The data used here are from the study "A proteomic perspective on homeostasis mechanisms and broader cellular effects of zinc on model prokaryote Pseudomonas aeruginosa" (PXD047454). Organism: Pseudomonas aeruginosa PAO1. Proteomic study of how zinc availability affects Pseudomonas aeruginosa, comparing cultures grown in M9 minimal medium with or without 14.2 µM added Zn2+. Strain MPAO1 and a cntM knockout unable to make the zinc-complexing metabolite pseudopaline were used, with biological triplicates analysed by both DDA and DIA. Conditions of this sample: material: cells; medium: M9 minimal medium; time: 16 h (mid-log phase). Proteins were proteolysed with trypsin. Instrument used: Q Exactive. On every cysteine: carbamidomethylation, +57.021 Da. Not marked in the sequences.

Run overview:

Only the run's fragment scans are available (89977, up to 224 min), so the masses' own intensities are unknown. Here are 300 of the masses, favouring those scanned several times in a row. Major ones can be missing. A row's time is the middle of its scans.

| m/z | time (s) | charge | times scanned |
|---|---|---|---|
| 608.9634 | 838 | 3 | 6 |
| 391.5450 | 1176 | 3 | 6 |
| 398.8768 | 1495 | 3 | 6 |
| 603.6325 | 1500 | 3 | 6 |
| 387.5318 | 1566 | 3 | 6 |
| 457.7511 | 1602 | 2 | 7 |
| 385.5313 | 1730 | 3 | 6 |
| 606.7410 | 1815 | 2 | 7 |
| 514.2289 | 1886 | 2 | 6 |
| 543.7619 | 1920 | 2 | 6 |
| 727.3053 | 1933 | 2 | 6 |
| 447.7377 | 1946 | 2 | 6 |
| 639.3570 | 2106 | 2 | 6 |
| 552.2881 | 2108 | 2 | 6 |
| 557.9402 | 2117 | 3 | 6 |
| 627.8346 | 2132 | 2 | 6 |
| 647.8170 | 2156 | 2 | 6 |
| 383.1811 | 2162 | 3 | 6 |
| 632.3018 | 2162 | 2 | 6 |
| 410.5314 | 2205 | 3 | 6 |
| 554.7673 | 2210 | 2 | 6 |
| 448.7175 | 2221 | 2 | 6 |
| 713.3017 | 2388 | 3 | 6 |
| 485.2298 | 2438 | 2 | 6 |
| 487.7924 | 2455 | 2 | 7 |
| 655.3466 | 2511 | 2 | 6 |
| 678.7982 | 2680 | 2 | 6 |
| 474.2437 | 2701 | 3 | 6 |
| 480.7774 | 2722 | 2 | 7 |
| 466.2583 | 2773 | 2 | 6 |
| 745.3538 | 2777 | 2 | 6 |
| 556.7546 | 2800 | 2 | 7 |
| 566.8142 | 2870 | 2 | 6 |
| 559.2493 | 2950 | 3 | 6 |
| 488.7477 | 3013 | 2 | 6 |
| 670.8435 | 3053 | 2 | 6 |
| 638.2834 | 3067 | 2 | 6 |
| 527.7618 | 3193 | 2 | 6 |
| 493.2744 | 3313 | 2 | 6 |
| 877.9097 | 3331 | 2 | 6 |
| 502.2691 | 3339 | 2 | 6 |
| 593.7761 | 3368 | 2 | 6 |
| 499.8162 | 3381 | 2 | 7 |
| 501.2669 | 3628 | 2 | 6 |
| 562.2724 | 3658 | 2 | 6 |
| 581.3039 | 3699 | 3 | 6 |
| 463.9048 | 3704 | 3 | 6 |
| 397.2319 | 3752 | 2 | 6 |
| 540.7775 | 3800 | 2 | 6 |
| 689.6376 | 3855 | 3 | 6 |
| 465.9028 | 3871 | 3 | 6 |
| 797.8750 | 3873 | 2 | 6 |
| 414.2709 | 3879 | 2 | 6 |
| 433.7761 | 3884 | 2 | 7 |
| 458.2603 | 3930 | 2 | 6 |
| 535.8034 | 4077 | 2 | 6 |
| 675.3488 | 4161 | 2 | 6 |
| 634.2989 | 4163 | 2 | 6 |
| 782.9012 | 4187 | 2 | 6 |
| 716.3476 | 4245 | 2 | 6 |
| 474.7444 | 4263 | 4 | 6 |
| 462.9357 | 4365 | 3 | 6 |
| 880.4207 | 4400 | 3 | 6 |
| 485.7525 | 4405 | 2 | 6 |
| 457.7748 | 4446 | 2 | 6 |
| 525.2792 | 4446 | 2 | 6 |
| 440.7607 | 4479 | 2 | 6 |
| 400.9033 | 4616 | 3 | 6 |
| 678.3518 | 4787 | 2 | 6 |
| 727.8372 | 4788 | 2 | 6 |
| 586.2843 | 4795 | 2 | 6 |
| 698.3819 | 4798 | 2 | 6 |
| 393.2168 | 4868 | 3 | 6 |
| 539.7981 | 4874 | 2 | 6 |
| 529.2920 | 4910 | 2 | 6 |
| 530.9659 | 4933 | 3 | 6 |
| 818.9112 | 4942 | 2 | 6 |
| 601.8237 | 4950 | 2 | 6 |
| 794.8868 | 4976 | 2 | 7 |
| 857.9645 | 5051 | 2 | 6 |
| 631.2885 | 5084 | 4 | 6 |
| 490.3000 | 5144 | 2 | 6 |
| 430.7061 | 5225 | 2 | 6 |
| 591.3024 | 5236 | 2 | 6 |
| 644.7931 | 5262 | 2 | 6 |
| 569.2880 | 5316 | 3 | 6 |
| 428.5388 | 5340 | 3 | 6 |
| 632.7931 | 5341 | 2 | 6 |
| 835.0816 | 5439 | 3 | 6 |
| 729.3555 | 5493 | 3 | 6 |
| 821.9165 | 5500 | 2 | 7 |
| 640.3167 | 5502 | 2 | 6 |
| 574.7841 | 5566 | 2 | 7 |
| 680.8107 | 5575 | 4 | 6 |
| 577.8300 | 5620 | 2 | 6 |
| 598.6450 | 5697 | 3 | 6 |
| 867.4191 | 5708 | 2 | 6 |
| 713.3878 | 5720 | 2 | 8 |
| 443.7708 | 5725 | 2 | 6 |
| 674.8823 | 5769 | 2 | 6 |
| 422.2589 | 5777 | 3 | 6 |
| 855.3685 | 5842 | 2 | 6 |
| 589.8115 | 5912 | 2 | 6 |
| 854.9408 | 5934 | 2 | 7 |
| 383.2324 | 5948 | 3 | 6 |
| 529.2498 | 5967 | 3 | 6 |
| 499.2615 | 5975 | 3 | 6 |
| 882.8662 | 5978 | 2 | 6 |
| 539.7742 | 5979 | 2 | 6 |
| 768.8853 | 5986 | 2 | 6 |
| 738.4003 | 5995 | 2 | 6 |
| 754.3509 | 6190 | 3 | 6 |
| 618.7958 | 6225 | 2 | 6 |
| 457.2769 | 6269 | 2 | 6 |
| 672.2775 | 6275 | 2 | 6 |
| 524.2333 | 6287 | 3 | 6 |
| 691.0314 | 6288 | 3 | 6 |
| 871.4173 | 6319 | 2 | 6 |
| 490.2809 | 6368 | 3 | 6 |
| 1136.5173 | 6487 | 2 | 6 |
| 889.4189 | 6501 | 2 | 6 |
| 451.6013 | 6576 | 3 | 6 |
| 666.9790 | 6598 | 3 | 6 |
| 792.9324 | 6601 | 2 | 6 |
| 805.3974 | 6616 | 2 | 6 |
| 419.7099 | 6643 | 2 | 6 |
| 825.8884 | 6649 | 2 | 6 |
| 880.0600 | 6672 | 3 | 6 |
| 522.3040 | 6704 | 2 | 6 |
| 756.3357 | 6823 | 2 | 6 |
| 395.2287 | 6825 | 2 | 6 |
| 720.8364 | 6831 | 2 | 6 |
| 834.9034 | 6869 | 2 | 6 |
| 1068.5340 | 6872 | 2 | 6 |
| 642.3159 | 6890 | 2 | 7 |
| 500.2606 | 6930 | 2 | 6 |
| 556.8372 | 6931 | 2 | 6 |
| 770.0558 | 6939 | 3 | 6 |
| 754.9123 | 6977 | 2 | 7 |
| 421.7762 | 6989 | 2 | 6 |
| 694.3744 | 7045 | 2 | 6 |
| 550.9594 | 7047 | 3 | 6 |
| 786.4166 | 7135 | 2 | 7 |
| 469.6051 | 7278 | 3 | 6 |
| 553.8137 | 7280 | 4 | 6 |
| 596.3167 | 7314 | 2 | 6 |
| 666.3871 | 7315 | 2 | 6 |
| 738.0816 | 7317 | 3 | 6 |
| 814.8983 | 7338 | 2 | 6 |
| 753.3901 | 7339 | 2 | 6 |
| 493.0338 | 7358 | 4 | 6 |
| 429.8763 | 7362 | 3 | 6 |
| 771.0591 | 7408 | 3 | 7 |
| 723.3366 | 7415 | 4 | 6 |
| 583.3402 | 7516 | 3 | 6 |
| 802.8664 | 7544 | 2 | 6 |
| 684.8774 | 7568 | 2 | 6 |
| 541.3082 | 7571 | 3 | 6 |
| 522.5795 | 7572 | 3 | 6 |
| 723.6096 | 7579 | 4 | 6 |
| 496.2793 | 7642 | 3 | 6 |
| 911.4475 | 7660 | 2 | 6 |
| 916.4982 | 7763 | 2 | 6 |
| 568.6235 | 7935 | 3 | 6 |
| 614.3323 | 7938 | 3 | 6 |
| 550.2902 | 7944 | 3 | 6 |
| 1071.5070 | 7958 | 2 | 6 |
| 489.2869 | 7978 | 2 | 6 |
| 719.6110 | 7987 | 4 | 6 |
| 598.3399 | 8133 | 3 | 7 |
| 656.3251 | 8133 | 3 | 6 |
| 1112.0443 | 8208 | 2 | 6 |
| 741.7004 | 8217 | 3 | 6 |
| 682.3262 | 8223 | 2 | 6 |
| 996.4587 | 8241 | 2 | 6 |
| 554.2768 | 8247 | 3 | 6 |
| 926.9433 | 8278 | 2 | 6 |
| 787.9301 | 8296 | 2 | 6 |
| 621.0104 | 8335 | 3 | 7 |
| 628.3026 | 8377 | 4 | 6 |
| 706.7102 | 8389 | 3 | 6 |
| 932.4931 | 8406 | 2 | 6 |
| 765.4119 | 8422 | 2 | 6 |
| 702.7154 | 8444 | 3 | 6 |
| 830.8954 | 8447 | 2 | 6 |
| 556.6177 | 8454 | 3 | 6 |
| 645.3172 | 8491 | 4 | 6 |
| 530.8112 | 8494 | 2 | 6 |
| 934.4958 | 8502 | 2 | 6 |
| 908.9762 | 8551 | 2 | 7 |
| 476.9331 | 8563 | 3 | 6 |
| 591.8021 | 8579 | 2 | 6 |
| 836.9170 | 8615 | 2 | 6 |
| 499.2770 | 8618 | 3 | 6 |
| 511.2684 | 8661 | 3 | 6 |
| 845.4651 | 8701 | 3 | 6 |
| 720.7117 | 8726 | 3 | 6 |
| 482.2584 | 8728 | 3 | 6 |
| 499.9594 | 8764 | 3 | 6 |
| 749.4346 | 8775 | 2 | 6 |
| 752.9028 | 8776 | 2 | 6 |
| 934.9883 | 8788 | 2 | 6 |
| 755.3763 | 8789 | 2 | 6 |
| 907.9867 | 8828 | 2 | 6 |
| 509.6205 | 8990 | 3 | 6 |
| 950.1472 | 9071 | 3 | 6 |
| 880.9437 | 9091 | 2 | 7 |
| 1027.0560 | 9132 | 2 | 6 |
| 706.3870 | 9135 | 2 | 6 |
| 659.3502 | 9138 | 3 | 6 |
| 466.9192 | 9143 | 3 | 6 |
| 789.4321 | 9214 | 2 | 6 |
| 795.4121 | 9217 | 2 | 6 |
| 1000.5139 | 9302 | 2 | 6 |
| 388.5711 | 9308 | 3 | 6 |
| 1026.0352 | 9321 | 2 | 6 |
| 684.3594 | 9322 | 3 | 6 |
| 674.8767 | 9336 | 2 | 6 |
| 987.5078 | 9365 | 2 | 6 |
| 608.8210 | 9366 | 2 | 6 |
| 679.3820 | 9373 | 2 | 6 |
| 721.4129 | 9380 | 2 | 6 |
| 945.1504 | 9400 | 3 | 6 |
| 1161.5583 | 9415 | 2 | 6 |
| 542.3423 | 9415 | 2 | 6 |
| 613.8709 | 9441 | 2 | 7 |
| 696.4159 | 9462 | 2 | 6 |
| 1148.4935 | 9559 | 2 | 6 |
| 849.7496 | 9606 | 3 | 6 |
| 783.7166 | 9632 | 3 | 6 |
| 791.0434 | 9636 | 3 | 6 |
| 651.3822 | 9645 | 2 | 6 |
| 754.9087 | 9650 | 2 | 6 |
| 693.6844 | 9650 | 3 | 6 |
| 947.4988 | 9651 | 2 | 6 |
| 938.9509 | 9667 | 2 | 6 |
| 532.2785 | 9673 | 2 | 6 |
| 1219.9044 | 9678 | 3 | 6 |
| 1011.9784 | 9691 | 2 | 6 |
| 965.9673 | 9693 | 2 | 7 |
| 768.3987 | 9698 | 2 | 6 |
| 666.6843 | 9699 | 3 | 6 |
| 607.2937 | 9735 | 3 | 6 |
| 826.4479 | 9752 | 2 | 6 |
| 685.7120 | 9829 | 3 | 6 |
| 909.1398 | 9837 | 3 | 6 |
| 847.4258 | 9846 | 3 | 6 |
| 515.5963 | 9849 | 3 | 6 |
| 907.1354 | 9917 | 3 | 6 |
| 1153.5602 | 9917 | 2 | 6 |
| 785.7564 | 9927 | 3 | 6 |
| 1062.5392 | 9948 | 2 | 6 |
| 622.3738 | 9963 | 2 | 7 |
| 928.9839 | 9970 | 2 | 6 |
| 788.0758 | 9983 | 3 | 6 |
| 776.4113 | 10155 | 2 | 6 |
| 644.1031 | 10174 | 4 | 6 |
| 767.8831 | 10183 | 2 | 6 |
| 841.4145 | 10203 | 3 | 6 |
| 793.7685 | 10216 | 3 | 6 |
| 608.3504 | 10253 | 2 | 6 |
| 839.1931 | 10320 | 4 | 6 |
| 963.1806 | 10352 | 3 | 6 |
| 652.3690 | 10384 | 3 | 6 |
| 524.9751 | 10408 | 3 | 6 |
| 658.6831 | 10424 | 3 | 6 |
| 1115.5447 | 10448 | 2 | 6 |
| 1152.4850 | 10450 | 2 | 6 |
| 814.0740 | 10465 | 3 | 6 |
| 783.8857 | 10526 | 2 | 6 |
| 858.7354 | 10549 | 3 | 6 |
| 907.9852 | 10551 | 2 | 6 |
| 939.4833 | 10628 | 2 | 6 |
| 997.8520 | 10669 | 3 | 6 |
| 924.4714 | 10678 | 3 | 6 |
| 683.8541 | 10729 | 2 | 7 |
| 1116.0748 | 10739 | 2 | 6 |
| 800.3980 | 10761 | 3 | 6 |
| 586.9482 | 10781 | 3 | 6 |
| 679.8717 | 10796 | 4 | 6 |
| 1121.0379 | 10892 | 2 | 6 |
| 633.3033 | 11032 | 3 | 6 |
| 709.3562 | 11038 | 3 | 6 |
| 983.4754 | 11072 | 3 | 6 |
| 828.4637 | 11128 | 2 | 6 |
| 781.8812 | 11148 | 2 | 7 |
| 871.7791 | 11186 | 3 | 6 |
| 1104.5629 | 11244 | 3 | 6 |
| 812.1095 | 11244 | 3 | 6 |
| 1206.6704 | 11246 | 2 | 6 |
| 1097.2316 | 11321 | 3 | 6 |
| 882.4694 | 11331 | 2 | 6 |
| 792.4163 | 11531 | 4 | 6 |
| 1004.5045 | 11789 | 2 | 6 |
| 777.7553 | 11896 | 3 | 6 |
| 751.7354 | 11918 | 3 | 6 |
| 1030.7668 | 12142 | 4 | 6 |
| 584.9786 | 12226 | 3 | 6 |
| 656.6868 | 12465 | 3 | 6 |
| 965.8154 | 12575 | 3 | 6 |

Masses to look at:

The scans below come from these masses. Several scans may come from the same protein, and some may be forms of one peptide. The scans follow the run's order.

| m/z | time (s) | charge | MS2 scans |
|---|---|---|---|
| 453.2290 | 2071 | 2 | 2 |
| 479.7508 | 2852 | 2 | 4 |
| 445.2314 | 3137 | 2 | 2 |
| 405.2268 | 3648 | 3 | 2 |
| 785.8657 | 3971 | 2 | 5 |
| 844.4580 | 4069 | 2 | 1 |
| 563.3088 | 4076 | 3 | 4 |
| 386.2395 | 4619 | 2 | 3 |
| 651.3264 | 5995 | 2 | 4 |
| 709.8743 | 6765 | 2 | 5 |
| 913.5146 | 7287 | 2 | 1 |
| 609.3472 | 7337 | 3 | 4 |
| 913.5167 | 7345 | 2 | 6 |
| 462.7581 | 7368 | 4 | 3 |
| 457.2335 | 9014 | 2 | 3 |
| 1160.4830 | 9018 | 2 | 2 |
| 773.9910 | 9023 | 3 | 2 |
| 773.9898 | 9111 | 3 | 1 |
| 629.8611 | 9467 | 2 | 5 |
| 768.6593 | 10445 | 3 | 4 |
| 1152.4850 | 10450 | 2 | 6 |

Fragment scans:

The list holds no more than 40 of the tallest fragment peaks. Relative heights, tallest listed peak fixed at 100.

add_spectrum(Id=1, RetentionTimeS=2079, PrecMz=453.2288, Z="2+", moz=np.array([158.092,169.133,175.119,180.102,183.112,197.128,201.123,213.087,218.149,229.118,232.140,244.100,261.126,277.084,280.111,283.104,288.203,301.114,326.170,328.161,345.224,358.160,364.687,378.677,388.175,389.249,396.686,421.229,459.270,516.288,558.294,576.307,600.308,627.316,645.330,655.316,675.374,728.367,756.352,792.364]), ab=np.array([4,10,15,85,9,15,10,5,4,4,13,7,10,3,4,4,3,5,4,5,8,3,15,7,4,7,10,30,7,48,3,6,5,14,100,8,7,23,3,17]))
Peak assignments: 175.119 -> y1, 232.140 -> y2, 345.224 -> y3, 459.270 -> y4, 516.288 -> y5, 645.330 -> y6, 792.364 -> y7, 396.686 -> y7++, 261.126 -> b2, 158.092 -> y1-NH3, 627.316 -> y6-H2O, 728.367 -> y7-CH4SO, 364.687 -> y7-CH4SO++, 388.175 -> y7-NH3++, 197.128 -> b2-CH4SO, 326.170 -> b3-CH4SO, 421.229 -> precursor-CH4SO++, 277.084 -> internal-M[Oxidation]E, 283.104 -> internal-EGN-H2O, 301.114 -> internal-EGN
Match: LM[Oxidation]EGNLGR
P(correct): 0.99
Source protein: Phosphogluconate dehydratase (edd, P31961)

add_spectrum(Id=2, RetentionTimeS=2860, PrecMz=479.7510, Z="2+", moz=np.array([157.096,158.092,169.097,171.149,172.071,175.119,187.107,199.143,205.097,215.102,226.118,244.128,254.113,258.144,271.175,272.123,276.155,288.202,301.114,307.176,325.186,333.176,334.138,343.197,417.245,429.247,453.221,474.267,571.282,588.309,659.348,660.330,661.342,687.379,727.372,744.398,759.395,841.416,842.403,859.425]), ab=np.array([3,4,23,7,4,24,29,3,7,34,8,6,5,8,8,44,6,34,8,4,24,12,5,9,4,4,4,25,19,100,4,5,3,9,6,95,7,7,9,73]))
Peak assignments: 175.119 -> y1, 288.202 -> y2, 417.245 -> y3, 474.267 -> y4, 588.309 -> y5, 687.379 -> y6, 744.398 -> y7, 859.425 -> y8, 215.102 -> b2, 272.123 -> b3, 158.092 -> y1-NH3, 271.175 -> y2-NH3, 571.282 -> y5-NH3, 727.372 -> y7-NH3, 841.416 -> y8-H2O, 842.403 -> y8-NH3, 254.113 -> b3-H2O, 187.107 -> a2, 244.128 -> a3, 157.096 -> internal-GV, 172.071 -> internal-NG, 301.114 -> internal-NGE
Match: VDGVNGELR
P(correct): 0.99
Source protein: Phosphogluconate dehydratase (edd, P31961)

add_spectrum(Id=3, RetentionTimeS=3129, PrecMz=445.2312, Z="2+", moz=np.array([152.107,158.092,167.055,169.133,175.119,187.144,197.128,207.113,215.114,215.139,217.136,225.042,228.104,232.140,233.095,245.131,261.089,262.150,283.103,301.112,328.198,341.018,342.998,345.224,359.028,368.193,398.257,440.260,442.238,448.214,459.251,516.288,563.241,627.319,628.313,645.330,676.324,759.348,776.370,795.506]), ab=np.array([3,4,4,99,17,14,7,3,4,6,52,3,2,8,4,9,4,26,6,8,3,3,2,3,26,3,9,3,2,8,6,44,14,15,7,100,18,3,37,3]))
Compared with scan 1, this peptide measures about 16.00 Da lighter. Shared peaks include scan 1's y1, y2, y3, y5 and y6. Shifted by that mass: that scan's b2 to 245.131, y7 to 776.370.
Peak assignments: 175.119 -> y1, 232.140 -> y2, 345.224 -> y3, 516.288 -> y5, 645.330 -> y6, 776.370 -> y7, 245.131 -> b2, 158.092 -> y1-NH3, 215.114 -> y2-NH3, 328.198 -> y3-NH3, 442.238 -> y4-NH3, 627.319 -> y6-H2O, 759.348 -> y7-NH3, 217.136 -> a2, 233.095 -> internal-ME-CO, 261.089 -> internal-ME, 283.103 -> internal-EGN-H2O, 301.112 -> internal-EGN
Match: LMEGNLGR
P(correct): 0.99
Source protein: Phosphogluconate dehydratase (edd, P31961)

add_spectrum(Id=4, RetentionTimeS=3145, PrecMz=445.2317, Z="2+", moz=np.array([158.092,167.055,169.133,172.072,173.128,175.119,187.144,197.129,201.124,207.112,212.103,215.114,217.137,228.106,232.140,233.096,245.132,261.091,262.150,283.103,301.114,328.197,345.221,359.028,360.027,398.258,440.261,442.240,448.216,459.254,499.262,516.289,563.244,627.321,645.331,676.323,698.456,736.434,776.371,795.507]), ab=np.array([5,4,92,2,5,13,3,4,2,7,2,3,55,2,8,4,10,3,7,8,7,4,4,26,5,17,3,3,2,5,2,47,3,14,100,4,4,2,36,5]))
Same precursor as scan 3 and at about the same time. Shared peaks include scan 3's b2, y1, y2, y3, y5, y6 and y7.
Peak assignments: 175.119 -> y1, 232.140 -> y2, 345.221 -> y3, 516.289 -> y5, 645.331 -> y6, 776.371 -> y7, 245.132 -> b2, 158.092 -> y1-NH3, 215.114 -> y2-NH3, 328.197 -> y3-NH3, 442.240 -> y4-NH3, 499.262 -> y5-NH3, 627.321 -> y6-H2O, 217.137 -> a2, 172.072 -> internal-GN, 233.096 -> internal-ME-CO, 261.091 -> internal-ME, 283.103 -> internal-EGN-H2O, 301.114 -> internal-EGN
Match: LMEGNLGR
P(correct): 0.99
Source protein: Phosphogluconate dehydratase (edd, P31961)

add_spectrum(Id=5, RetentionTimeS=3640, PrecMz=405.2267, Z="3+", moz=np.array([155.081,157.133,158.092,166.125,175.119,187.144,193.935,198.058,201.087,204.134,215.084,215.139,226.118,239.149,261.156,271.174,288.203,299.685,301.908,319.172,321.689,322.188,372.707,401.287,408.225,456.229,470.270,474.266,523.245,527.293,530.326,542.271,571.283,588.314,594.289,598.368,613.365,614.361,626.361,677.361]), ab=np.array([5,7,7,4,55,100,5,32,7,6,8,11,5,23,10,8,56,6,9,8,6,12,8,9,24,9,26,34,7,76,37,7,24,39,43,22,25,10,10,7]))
Against scan 2, this peptide measures about 255.17 Da heavier. Recurring here: that scan's y1, y2, y4 and y5. Shifted by that mass: scan 2's b2 to 470.270 (b4 here), b3 to 527.293 (b5 here).
Peak assignments: 175.119 -> y1, 288.203 -> y2, 474.266 -> y4, 588.314 -> y5, 372.707 -> y7++, 470.270 -> b4, 527.293 -> b5, 626.361 -> b6, 158.092 -> y1-NH3, 271.174 -> y2-NH3, 571.283 -> y5-NH3, 239.149 -> b2-NH3, 598.368 -> a6
Match: VRVDGVNGELR
P(correct): 0.99
Source protein: Phosphogluconate dehydratase (edd, P31961)

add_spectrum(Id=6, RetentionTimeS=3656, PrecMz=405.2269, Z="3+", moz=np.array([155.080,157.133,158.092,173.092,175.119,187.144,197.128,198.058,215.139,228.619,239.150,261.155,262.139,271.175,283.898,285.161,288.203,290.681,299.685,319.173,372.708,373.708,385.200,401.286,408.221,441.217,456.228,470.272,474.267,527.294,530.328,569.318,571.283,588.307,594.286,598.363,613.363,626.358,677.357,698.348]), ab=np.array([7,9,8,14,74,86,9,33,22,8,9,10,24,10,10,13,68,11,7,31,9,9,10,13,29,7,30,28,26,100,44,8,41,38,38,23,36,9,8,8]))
Same precursor as scan 5 and at about the same time. Shared peaks include scan 5's b4, b5, b6, y1, y2, y4, y5 and y7++.
Peak assignments: 175.119 -> y1, 288.203 -> y2, 474.267 -> y4, 588.307 -> y5, 372.708 -> y7++, 470.272 -> b4, 527.294 -> b5, 626.358 -> b6, 158.092 -> y1-NH3, 271.175 -> y2-NH3, 571.283 -> y5-NH3, 239.150 -> b2-NH3, 598.363 -> a6
Match: VRVDGVNGELR
P(correct): 0.99
Source protein: Phosphogluconate dehydratase (edd, P31961)

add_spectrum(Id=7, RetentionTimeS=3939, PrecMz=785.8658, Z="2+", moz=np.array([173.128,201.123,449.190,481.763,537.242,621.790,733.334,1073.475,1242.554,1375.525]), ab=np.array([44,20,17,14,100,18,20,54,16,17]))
Peak assignments: 449.190 -> y4, 733.334 -> y7, 1073.475 -> y10, 537.242 -> y10++, 201.123 -> b2, 173.128 -> a2
Match: SLEPAPQDGNLGCGR
P(correct): 0.90
Source protein: Phosphogluconate dehydratase (edd, P31961)

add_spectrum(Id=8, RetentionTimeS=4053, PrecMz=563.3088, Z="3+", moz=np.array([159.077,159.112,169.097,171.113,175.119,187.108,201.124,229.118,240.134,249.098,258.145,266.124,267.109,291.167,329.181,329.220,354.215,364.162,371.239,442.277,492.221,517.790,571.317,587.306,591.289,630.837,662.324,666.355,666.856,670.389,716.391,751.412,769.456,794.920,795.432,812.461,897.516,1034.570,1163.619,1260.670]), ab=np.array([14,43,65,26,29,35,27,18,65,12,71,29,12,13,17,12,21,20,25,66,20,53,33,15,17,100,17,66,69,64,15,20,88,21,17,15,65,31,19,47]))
Peak assignments: 175.119 -> y1, 371.239 -> y3, 442.277 -> y4, 571.317 -> y5, 670.389 -> y6, 769.456 -> y7, 897.516 -> y8, 1034.570 -> y9, 517.790 -> y9++, 1163.619 -> y10, 1260.670 -> y11, 630.837 -> y11++, 666.355 -> y12++, 751.412 -> y14++, 794.920 -> y15++, 187.108 -> b2, 258.145 -> b3, 354.215 -> y3-NH3, 169.097 -> b2-H2O, 240.134 -> b3-H2O, 159.112 -> a2, 159.077 -> internal-SA, 171.113 -> internal-AV, 201.124 -> internal-VE-CO, 229.118 -> internal-VE, 249.098 -> internal-EH-H2O, 266.124 -> internal-HQ, 267.109 -> internal-EH, 329.181 -> internal-SAVA, 364.162 -> internal-PEH, 492.221 -> internal-PEHQ, 591.289 -> internal-PEHQV, 666.856 -> y12++ 13C
Match: VSAVAPEHQVVEAPVR
P(correct): 0.99
Source protein: Phosphogluconate dehydratase (edd, P31961)

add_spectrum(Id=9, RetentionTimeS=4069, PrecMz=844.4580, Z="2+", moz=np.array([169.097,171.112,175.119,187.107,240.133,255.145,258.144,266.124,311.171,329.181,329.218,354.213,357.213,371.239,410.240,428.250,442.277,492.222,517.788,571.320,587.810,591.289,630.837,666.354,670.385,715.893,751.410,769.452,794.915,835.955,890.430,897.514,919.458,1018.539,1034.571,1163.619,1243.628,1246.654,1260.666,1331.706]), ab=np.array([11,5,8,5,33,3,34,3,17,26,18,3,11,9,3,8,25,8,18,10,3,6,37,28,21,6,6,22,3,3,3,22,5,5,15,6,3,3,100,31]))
The same neutral mass as scan 8, at another charge and at about the same time. Shared peaks include that scan's y9, y9++, y10, y11, y11++, y12++, y14++ and y15++.
Peak assignments: 175.119 -> y1, 371.239 -> y3, 442.277 -> y4, 571.320 -> y5, 670.385 -> y6, 769.452 -> y7, 897.514 -> y8, 1034.571 -> y9, 517.788 -> y9++, 1163.619 -> y10, 1260.666 -> y11, 630.837 -> y11++, 1331.706 -> y12, 666.354 -> y12++, 715.893 -> y13++, 751.410 -> y14++, 794.915 -> y15++, 187.107 -> b2, 258.144 -> b3, 357.213 -> b4, 428.250 -> b5, 919.458 -> b9, 1018.539 -> b10, 1246.654 -> b12, 354.213 -> y3-NH3, 1243.628 -> y11-NH3, 169.097 -> b2-H2O, 240.133 -> b3-H2O, 410.240 -> b5-H2O, 329.218 -> a4, 835.955 -> precursor-NH3++, 171.112 -> internal-AV, 266.124 -> internal-HQ, 329.181 -> internal-SAVA, 492.222 -> internal-PEHQ, 591.289 -> internal-PEHQV
Match: VSAVAPEHQVVEAPVR
P(correct): 0.99
Source protein: Phosphogluconate dehydratase (edd, P31961)

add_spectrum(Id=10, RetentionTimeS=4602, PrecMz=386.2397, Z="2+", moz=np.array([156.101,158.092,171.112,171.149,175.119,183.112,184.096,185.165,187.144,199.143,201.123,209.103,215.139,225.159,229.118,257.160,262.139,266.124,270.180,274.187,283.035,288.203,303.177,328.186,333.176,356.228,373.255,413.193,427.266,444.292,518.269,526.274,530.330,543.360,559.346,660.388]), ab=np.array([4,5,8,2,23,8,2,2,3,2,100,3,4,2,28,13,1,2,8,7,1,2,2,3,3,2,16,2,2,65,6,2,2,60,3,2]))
Peak assignments: 175.119 -> y1, 274.187 -> y2, 373.255 -> y3, 444.292 -> y4, 543.360 -> y5, 229.118 -> b2, 328.186 -> b3, 158.092 -> y1-NH3, 257.160 -> y2-NH3, 356.228 -> y3-NH3, 427.266 -> y4-NH3, 201.123 -> a2, 171.112 -> internal-VA, 171.149 -> internal-VV-CO, 199.143 -> internal-VV, 270.180 -> internal-VAV
Match: DLVAVVR
P(correct): 0.99
Source protein: Phosphogluconate dehydratase (edd, P31961)
Probably mixed in: AHGFLIGGTAGR, charge 3, m/z 386.21; its peaks: 209.103 -> b2, 266.124 -> b3, 303.177 -> y3, 413.193 -> b4, 518.269 -> y6, 526.274 -> b5

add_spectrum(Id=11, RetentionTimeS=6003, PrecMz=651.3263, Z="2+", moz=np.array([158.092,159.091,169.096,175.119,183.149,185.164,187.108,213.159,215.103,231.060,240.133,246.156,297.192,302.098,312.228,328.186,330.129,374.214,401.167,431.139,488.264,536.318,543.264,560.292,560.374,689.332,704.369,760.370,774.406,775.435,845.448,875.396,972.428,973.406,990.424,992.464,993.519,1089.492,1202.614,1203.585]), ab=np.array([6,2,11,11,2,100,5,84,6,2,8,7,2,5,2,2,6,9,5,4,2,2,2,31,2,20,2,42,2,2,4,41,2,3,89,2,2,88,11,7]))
Peak assignments: 175.119 -> y1, 246.156 -> y2, 374.214 -> y3, 560.292 -> y4, 689.332 -> y5, 760.370 -> y6, 875.396 -> y7, 990.424 -> y8, 1089.492 -> y9, 213.159 -> b2, 312.228 -> b3, 158.092 -> y1-NH3, 543.264 -> y4-NH3, 973.406 -> y8-NH3, 185.164 -> a2, 187.108 -> internal-VD-CO, 215.103 -> internal-VD, 231.060 -> internal-DD, 302.098 -> internal-DDA, 328.186 -> internal-LVD, 330.129 -> internal-VDD, 401.167 -> internal-VDDA, 431.139 -> internal-DDAE, 159.091 -> imm. W
Match: VLVDDAEWQAR
P(correct): 0.99
Source protein: Phosphogluconate dehydratase (edd, P31961)

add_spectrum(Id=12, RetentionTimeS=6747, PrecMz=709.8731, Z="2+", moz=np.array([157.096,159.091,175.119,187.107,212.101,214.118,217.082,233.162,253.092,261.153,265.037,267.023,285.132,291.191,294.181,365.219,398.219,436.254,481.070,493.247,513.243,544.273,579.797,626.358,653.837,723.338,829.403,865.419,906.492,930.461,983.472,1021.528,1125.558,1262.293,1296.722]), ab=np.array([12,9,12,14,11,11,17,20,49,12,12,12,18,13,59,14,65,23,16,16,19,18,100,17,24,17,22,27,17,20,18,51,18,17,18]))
Peak assignments: 294.181 -> y2, 365.219 -> y3, 436.254 -> y4, 906.492 -> y9, 1021.528 -> y10, 579.797 -> y11++, 398.219 -> b3, 513.243 -> b4, 1125.558 -> b11, 233.162 -> a2, 214.118 -> internal-AAA, 253.092 -> internal-HD, 285.132 -> internal-FH
Match: IFHDQASLAAAFK
P(correct): 0.99
Source protein: Phosphogluconate dehydratase (edd, P31961)

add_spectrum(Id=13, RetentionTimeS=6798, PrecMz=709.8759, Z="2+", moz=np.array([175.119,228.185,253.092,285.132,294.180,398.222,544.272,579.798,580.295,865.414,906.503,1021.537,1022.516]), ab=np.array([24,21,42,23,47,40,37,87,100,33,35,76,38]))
The same precursor as scan 12. The peaks in common include scan 12's b3, y2, y9, y10 and y11++.
Peak assignments: 294.180 -> y2, 906.503 -> y9, 1021.537 -> y10, 579.798 -> y11++, 398.222 -> b3, 253.092 -> internal-HD, 285.132 -> internal-FH, 580.295 -> y11++ 13C
Match: IFHDQASLAAAFK
P(correct): 0.90
Source protein: Phosphogluconate dehydratase (edd, P31961)

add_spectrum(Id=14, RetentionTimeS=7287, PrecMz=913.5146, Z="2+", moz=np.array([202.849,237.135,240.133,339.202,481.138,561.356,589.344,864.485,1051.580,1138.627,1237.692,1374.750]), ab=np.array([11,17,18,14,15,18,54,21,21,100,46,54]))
Peak assignments: 1051.580 -> y11, 1138.627 -> y12, 1237.692 -> y13, 1374.750 -> y14, 339.202 -> b4, 589.344 -> b6, 237.135 -> internal-HV, 240.133 -> internal-PAA
Match: VPAAIHVSPEAIAGGPLAR
P(correct): 0.90
Source protein: Phosphogluconate dehydratase (edd, P31961)

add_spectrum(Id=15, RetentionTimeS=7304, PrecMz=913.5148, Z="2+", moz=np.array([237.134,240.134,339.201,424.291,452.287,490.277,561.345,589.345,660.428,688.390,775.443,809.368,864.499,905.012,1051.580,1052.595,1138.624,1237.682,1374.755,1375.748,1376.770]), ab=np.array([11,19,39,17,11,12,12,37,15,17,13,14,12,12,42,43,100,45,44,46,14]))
The same precursor as scan 14 and at about the same time. Shared peaks include that scan's b4, b6, y11, y12, y13 and y14.
Peak assignments: 1051.580 -> y11, 1138.624 -> y12, 1237.682 -> y13, 1374.755 -> y14, 339.201 -> b4, 452.287 -> b5, 589.345 -> b6, 775.443 -> b8, 424.291 -> a5, 561.345 -> a6, 905.012 -> precursor-NH3++, 237.134 -> internal-HV, 240.134 -> internal-PAA, 490.277 -> internal-PAAIH, 1375.748 -> y14 13C
Match: VPAAIHVSPEAIAGGPLAR
P(correct): 0.90
Source protein: Phosphogluconate dehydratase (edd, P31961)

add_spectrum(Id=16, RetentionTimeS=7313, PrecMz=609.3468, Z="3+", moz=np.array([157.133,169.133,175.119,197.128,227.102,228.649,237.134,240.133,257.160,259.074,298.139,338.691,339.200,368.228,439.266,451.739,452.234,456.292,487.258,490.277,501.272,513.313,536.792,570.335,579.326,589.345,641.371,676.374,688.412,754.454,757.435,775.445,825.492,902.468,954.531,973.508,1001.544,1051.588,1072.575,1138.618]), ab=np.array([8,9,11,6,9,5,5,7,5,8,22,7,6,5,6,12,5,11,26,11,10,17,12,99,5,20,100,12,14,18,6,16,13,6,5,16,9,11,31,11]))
Same neutral mass as scan 15, in a different charge state and at about the same time. Recurring here: that scan's b4, b6, b8, y11 and y12.
Peak assignments: 175.119 -> y1, 456.292 -> y4, 228.649 -> y4++, 513.313 -> y5, 257.160 -> y5++, 570.335 -> y6, 641.371 -> y7, 754.454 -> y8, 825.492 -> y9, 954.531 -> y10, 1051.588 -> y11, 1138.618 -> y12, 197.128 -> b2, 339.200 -> b4, 589.345 -> b6, 688.412 -> b7, 775.445 -> b8, 1001.544 -> b10, 501.272 -> b10++, 1072.575 -> b11, 536.792 -> b11++, 439.266 -> y4-NH3, 757.435 -> b8-H2O, 169.133 -> a2, 227.102 -> internal-PE, 237.134 -> internal-HV, 240.133 -> internal-PAA, 298.139 -> internal-PEA, 490.277 -> internal-PAAIH
Match: VPAAIHVSPEAIAGGPLAR
P(correct): 0.99
Source protein: Phosphogluconate dehydratase (edd, P31961)

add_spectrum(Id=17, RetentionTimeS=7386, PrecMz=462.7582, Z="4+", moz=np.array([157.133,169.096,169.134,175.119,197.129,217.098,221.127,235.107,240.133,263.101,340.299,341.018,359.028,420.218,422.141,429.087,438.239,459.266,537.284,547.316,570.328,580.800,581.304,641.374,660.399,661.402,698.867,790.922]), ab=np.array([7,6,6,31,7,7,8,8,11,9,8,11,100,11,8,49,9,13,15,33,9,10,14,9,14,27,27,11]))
Peak assignments: 175.119 -> y1, 570.328 -> y6, 641.374 -> y7, 537.284 -> y11++, 580.800 -> y12++, 698.867 -> y14++, 790.922 -> y16++, 197.129 -> b2, 169.134 -> a2, 240.133 -> internal-PAA, 581.304 -> y12++ 13C
Match: VPAAIHVSPEAIAGGPLAR with a sodium ion in place of a proton (+21.982 Da); the site is not settled
P(correct): 0.40
Source protein: Phosphogluconate dehydratase (edd, P31961), if the peptide is right

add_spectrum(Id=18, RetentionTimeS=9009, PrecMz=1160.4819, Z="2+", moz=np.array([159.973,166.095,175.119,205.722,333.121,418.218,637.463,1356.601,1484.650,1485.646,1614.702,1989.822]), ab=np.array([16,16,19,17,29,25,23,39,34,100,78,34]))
Peak assignments: 175.119 -> y1, 418.218 -> y3, 1356.601 -> y11, 1484.650 -> y13, 333.121 -> b3
Match: NAM[Oxidation]SSAEEGACSFTESLNGWR
P(correct): 0.90
Source protein: Phosphogluconate dehydratase (edd, P31961)

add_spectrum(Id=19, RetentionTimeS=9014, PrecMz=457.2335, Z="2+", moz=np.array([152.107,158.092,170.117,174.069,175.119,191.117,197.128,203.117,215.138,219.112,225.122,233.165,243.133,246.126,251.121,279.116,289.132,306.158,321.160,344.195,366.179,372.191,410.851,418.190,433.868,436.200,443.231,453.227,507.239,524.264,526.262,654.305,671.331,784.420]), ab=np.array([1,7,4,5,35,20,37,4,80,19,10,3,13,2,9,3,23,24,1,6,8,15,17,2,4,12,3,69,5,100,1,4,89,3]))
Peak assignments: 175.119 -> y1, 306.158 -> y2, 453.227 -> y3, 524.264 -> y4, 671.331 -> y5, 784.420 -> y6, 243.133 -> b2, 158.092 -> y1-NH3, 289.132 -> y2-NH3, 436.200 -> y3-NH3, 507.239 -> y4-NH3, 654.305 -> y5-NH3, 225.122 -> b2-H2O, 372.191 -> b3-H2O, 443.231 -> b4-H2O, 215.138 -> a2, 191.117 -> internal-FA-CO, 219.112 -> internal-FA, 251.121 -> internal-FM-CO, 279.116 -> internal-FM, 366.179 -> internal-FAF
Match: ELFAFMR
P(correct): 0.99
Source protein: Phosphogluconate dehydratase (edd, P31961)

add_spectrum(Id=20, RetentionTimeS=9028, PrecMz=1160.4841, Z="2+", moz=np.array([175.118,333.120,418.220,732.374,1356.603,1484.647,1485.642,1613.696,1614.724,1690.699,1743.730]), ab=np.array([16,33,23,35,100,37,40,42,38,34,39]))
Same precursor as scan 18 and at about the same time. The peaks in common include scan 18's b3, y1, y3, y11 and y13.
Peak assignments: 175.118 -> y1, 418.220 -> y3, 732.374 -> y6, 1356.603 -> y11, 1484.647 -> y13, 1613.696 -> y14, 333.120 -> b3, 1485.642 -> y13 13C
Match: NAM[Oxidation]SSAEEGACSFTESLNGWR
P(correct): 0.90
Source protein: Phosphogluconate dehydratase (edd, P31961)

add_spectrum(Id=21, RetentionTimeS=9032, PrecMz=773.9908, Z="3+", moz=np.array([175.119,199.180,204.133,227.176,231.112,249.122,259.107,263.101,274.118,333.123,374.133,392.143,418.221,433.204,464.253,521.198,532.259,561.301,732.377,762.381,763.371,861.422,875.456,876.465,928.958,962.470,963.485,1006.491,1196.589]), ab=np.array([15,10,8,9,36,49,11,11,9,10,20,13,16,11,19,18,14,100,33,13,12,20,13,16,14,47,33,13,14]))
Same neutral mass as scan 18, in a different charge state and at about the same time. The peaks in common include scan 18's b3, y1 and y3.
Peak assignments: 175.119 -> y1, 418.221 -> y3, 532.259 -> y4, 732.377 -> y6, 861.422 -> y7, 962.470 -> y8, 333.123 -> b3
Match: NAM[Oxidation]SSAEEGACSFTESLNGWR
P(correct): 0.90
Source protein: Phosphogluconate dehydratase (edd, P31961)

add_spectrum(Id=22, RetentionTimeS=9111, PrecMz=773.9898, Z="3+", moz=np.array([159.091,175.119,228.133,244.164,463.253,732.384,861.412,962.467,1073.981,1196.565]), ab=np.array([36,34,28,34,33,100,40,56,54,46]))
Same precursor as scan 21. The peaks in common include scan 21's y1, y6, y7 and y8.
Peak assignments: 175.119 -> y1, 732.384 -> y6, 861.412 -> y7, 962.467 -> y8, 1196.565 -> y10, 228.133 -> internal-LN, 159.091 -> imm. W
Match: NAM[Oxidation]SSAEEGACSFTESLNGWR
P(correct): 0.90
Source protein: Phosphogluconate dehydratase (edd, P31961)

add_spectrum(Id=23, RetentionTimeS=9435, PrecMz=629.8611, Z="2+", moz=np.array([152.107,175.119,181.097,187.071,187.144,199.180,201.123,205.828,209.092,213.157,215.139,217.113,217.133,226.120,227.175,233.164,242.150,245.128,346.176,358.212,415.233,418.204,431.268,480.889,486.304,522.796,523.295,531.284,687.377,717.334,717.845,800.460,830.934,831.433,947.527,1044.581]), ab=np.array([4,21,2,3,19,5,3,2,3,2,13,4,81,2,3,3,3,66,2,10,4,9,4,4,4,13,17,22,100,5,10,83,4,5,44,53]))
Peak assignments: 175.119 -> y1, 418.204 -> y3, 531.284 -> y4, 687.377 -> y6, 800.460 -> y7, 947.527 -> y8, 1044.581 -> y9, 522.796 -> y9++, 215.139 -> b2, 187.144 -> a2, 213.157 -> internal-VL, 217.133 -> internal-PF-CO, 242.150 -> internal-LQ, 245.128 -> internal-PF, 346.176 -> internal-TPF, 358.212 -> internal-PFL, 415.233 -> internal-PFLG
Match: LTPFLGVLQDR
P(correct): 0.99
Source protein: Phosphogluconate dehydratase (edd, P31961)

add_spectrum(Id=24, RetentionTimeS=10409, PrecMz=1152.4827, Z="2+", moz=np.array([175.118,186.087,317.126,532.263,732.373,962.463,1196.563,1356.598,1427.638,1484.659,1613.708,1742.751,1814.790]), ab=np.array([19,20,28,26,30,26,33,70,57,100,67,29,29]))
Against scan 22, the neutral mass is about 16.00 Da lighter. Shared peaks include scan 22's y1, y6, y8 and y10.
Peak assignments: 175.118 -> y1, 532.263 -> y4, 732.373 -> y6, 962.463 -> y8, 1196.563 -> y10, 1356.598 -> y11, 1427.638 -> y12, 1484.659 -> y13, 1613.708 -> y14, 1742.751 -> y15, 186.087 -> b2, 317.126 -> b3
Match: NAMSSAEEGACSFTESLNGWR
P(correct): 0.99
Source protein: Phosphogluconate dehydratase (edd, P31961)

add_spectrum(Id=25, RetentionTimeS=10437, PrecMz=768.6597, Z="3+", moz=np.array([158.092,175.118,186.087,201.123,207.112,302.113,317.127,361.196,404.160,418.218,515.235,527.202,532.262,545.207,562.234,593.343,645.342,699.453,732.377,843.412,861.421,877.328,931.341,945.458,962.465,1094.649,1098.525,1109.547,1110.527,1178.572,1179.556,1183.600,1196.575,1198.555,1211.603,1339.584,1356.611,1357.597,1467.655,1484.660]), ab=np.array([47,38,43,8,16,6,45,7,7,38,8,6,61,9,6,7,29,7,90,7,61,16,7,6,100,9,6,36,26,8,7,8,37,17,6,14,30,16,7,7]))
Same neutral mass as scan 24, at another charge and at about the same time. Recurring here: scan 24's b3, y1, y4, y6, y8, y10, y11 and y13.
Peak assignments: 175.118 -> y1, 361.196 -> y2, 418.218 -> y3, 532.262 -> y4, 645.342 -> y5, 732.377 -> y6, 861.421 -> y7, 962.465 -> y8, 1109.547 -> y9, 1196.575 -> y10, 1356.611 -> y11, 1484.660 -> y13, 186.087 -> b2, 317.127 -> b3, 404.160 -> b4, 562.234 -> b6, 877.328 -> b9, 515.235 -> y4-NH3, 843.412 -> y7-H2O, 1178.572 -> y10-H2O, 1179.556 -> y10-NH3, 1339.584 -> y11-NH3, 545.207 -> b6-NH3, 931.341 -> b10-NH3, 158.092 -> a2, 201.123 -> internal-SL
Match: NAMSSAEEGACSFTESLNGWR
P(correct): 0.99
Source protein: Phosphogluconate dehydratase (edd, P31961)

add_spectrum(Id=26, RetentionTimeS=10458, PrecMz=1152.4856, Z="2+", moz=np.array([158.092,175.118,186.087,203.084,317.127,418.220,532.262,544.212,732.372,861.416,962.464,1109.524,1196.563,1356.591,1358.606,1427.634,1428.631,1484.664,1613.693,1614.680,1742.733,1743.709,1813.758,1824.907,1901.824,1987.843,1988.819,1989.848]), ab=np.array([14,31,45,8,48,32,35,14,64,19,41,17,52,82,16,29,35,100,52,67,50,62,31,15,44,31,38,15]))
The same neutral mass as scan 25, in a different charge state and at about the same time. Shared peaks include that scan's y4, y6, y7, y8, y9, y10, y11 and y13.
Peak assignments: 175.118 -> y1, 418.220 -> y3, 532.262 -> y4, 732.372 -> y6, 861.416 -> y7, 962.464 -> y8, 1109.524 -> y9, 1196.563 -> y10, 1356.591 -> y11, 1427.634 -> y12, 1484.664 -> y13, 1613.693 -> y14, 1742.733 -> y15, 1813.758 -> y16, 1987.843 -> y18, 186.087 -> b2, 317.127 -> b3, 544.212 -> b6-H2O, 158.092 -> a2, 203.084 -> internal-AM, 1428.631 -> y12 13C
Match: NAMSSAEEGACSFTESLNGWR
P(correct): 0.99
Source protein: Phosphogluconate dehydratase (edd, P31961)

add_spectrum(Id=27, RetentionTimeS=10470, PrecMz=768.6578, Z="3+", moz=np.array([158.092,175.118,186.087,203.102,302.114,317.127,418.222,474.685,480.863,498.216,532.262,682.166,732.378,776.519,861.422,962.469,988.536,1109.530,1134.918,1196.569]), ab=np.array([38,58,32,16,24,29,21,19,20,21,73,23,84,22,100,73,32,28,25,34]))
Same neutral mass as scan 24, in a different charge state. The peaks in common include scan 24's b2, b3, y1, y4, y6, y8 and y10.
Peak assignments: 175.118 -> y1, 418.222 -> y3, 532.262 -> y4, 732.378 -> y6, 861.422 -> y7, 962.469 -> y8, 1109.530 -> y9, 1196.569 -> y10, 186.087 -> b2, 317.127 -> b3, 158.092 -> a2
Match: NAMSSAEEGACSFTESLNGWR
P(correct): 0.99
Source protein: Phosphogluconate dehydratase (edd, P31961)

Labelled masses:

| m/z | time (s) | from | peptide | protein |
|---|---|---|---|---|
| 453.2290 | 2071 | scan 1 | LM[Oxidation]EGNLGR | edd |
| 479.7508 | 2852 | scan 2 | VDGVNGELR | edd |
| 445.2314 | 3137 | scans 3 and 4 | LMEGNLGR | edd |
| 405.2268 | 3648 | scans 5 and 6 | VRVDGVNGELR | edd |
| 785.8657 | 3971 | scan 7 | SLEPAPQDGNLGCGR | edd |
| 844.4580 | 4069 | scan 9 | VSAVAPEHQVVEAPVR | edd |
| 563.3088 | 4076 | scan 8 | VSAVAPEHQVVEAPVR | edd |
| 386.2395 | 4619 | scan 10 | DLVAVVR | edd |
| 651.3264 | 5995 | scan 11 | VLVDDAEWQAR | edd |
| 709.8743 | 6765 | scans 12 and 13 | IFHDQASLAAAFK | edd |
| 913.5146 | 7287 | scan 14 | VPAAIHVSPEAIAGGPLAR | edd |
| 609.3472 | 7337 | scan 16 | VPAAIHVSPEAIAGGPLAR | edd |
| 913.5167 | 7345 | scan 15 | VPAAIHVSPEAIAGGPLAR | edd |
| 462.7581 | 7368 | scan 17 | VPAAIHVSPEAIAGGPLAR and a sodium ion in place of a proton (+21.982 Da), position not fixed by the fragments (only a guess) | edd, if the peptide is right |
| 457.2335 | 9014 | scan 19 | ELFAFMR | edd |
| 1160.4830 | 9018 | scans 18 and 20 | NAM[Oxidation]SSAEEGACSFTESLNGWR | edd |
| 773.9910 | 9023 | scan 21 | NAM[Oxidation]SSAEEGACSFTESLNGWR | edd |
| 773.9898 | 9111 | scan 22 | NAM[Oxidation]SSAEEGACSFTESLNGWR | edd |
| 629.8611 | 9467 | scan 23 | LTPFLGVLQDR | edd |
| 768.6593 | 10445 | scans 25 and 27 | NAMSSAEEGACSFTESLNGWR | edd |
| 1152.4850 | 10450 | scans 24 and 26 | NAMSSAEEGACSFTESLNGWR | edd |

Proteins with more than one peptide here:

- Scans 1, 2, 3, 4, 5, 6, 7, 8, 9, 10, 11, 12, 13, 14, 15, 16, 18, 19, 20, 21, 22, 23, 24, 25, 26 and 27: 12 peptides of Phosphogluconate dehydratase (edd, P31961). These scans cover residues 422-429, 434-462, 469-475, 490-500, 519-537 and 544-608 of its 608 residues. Scan 17 may belong here too.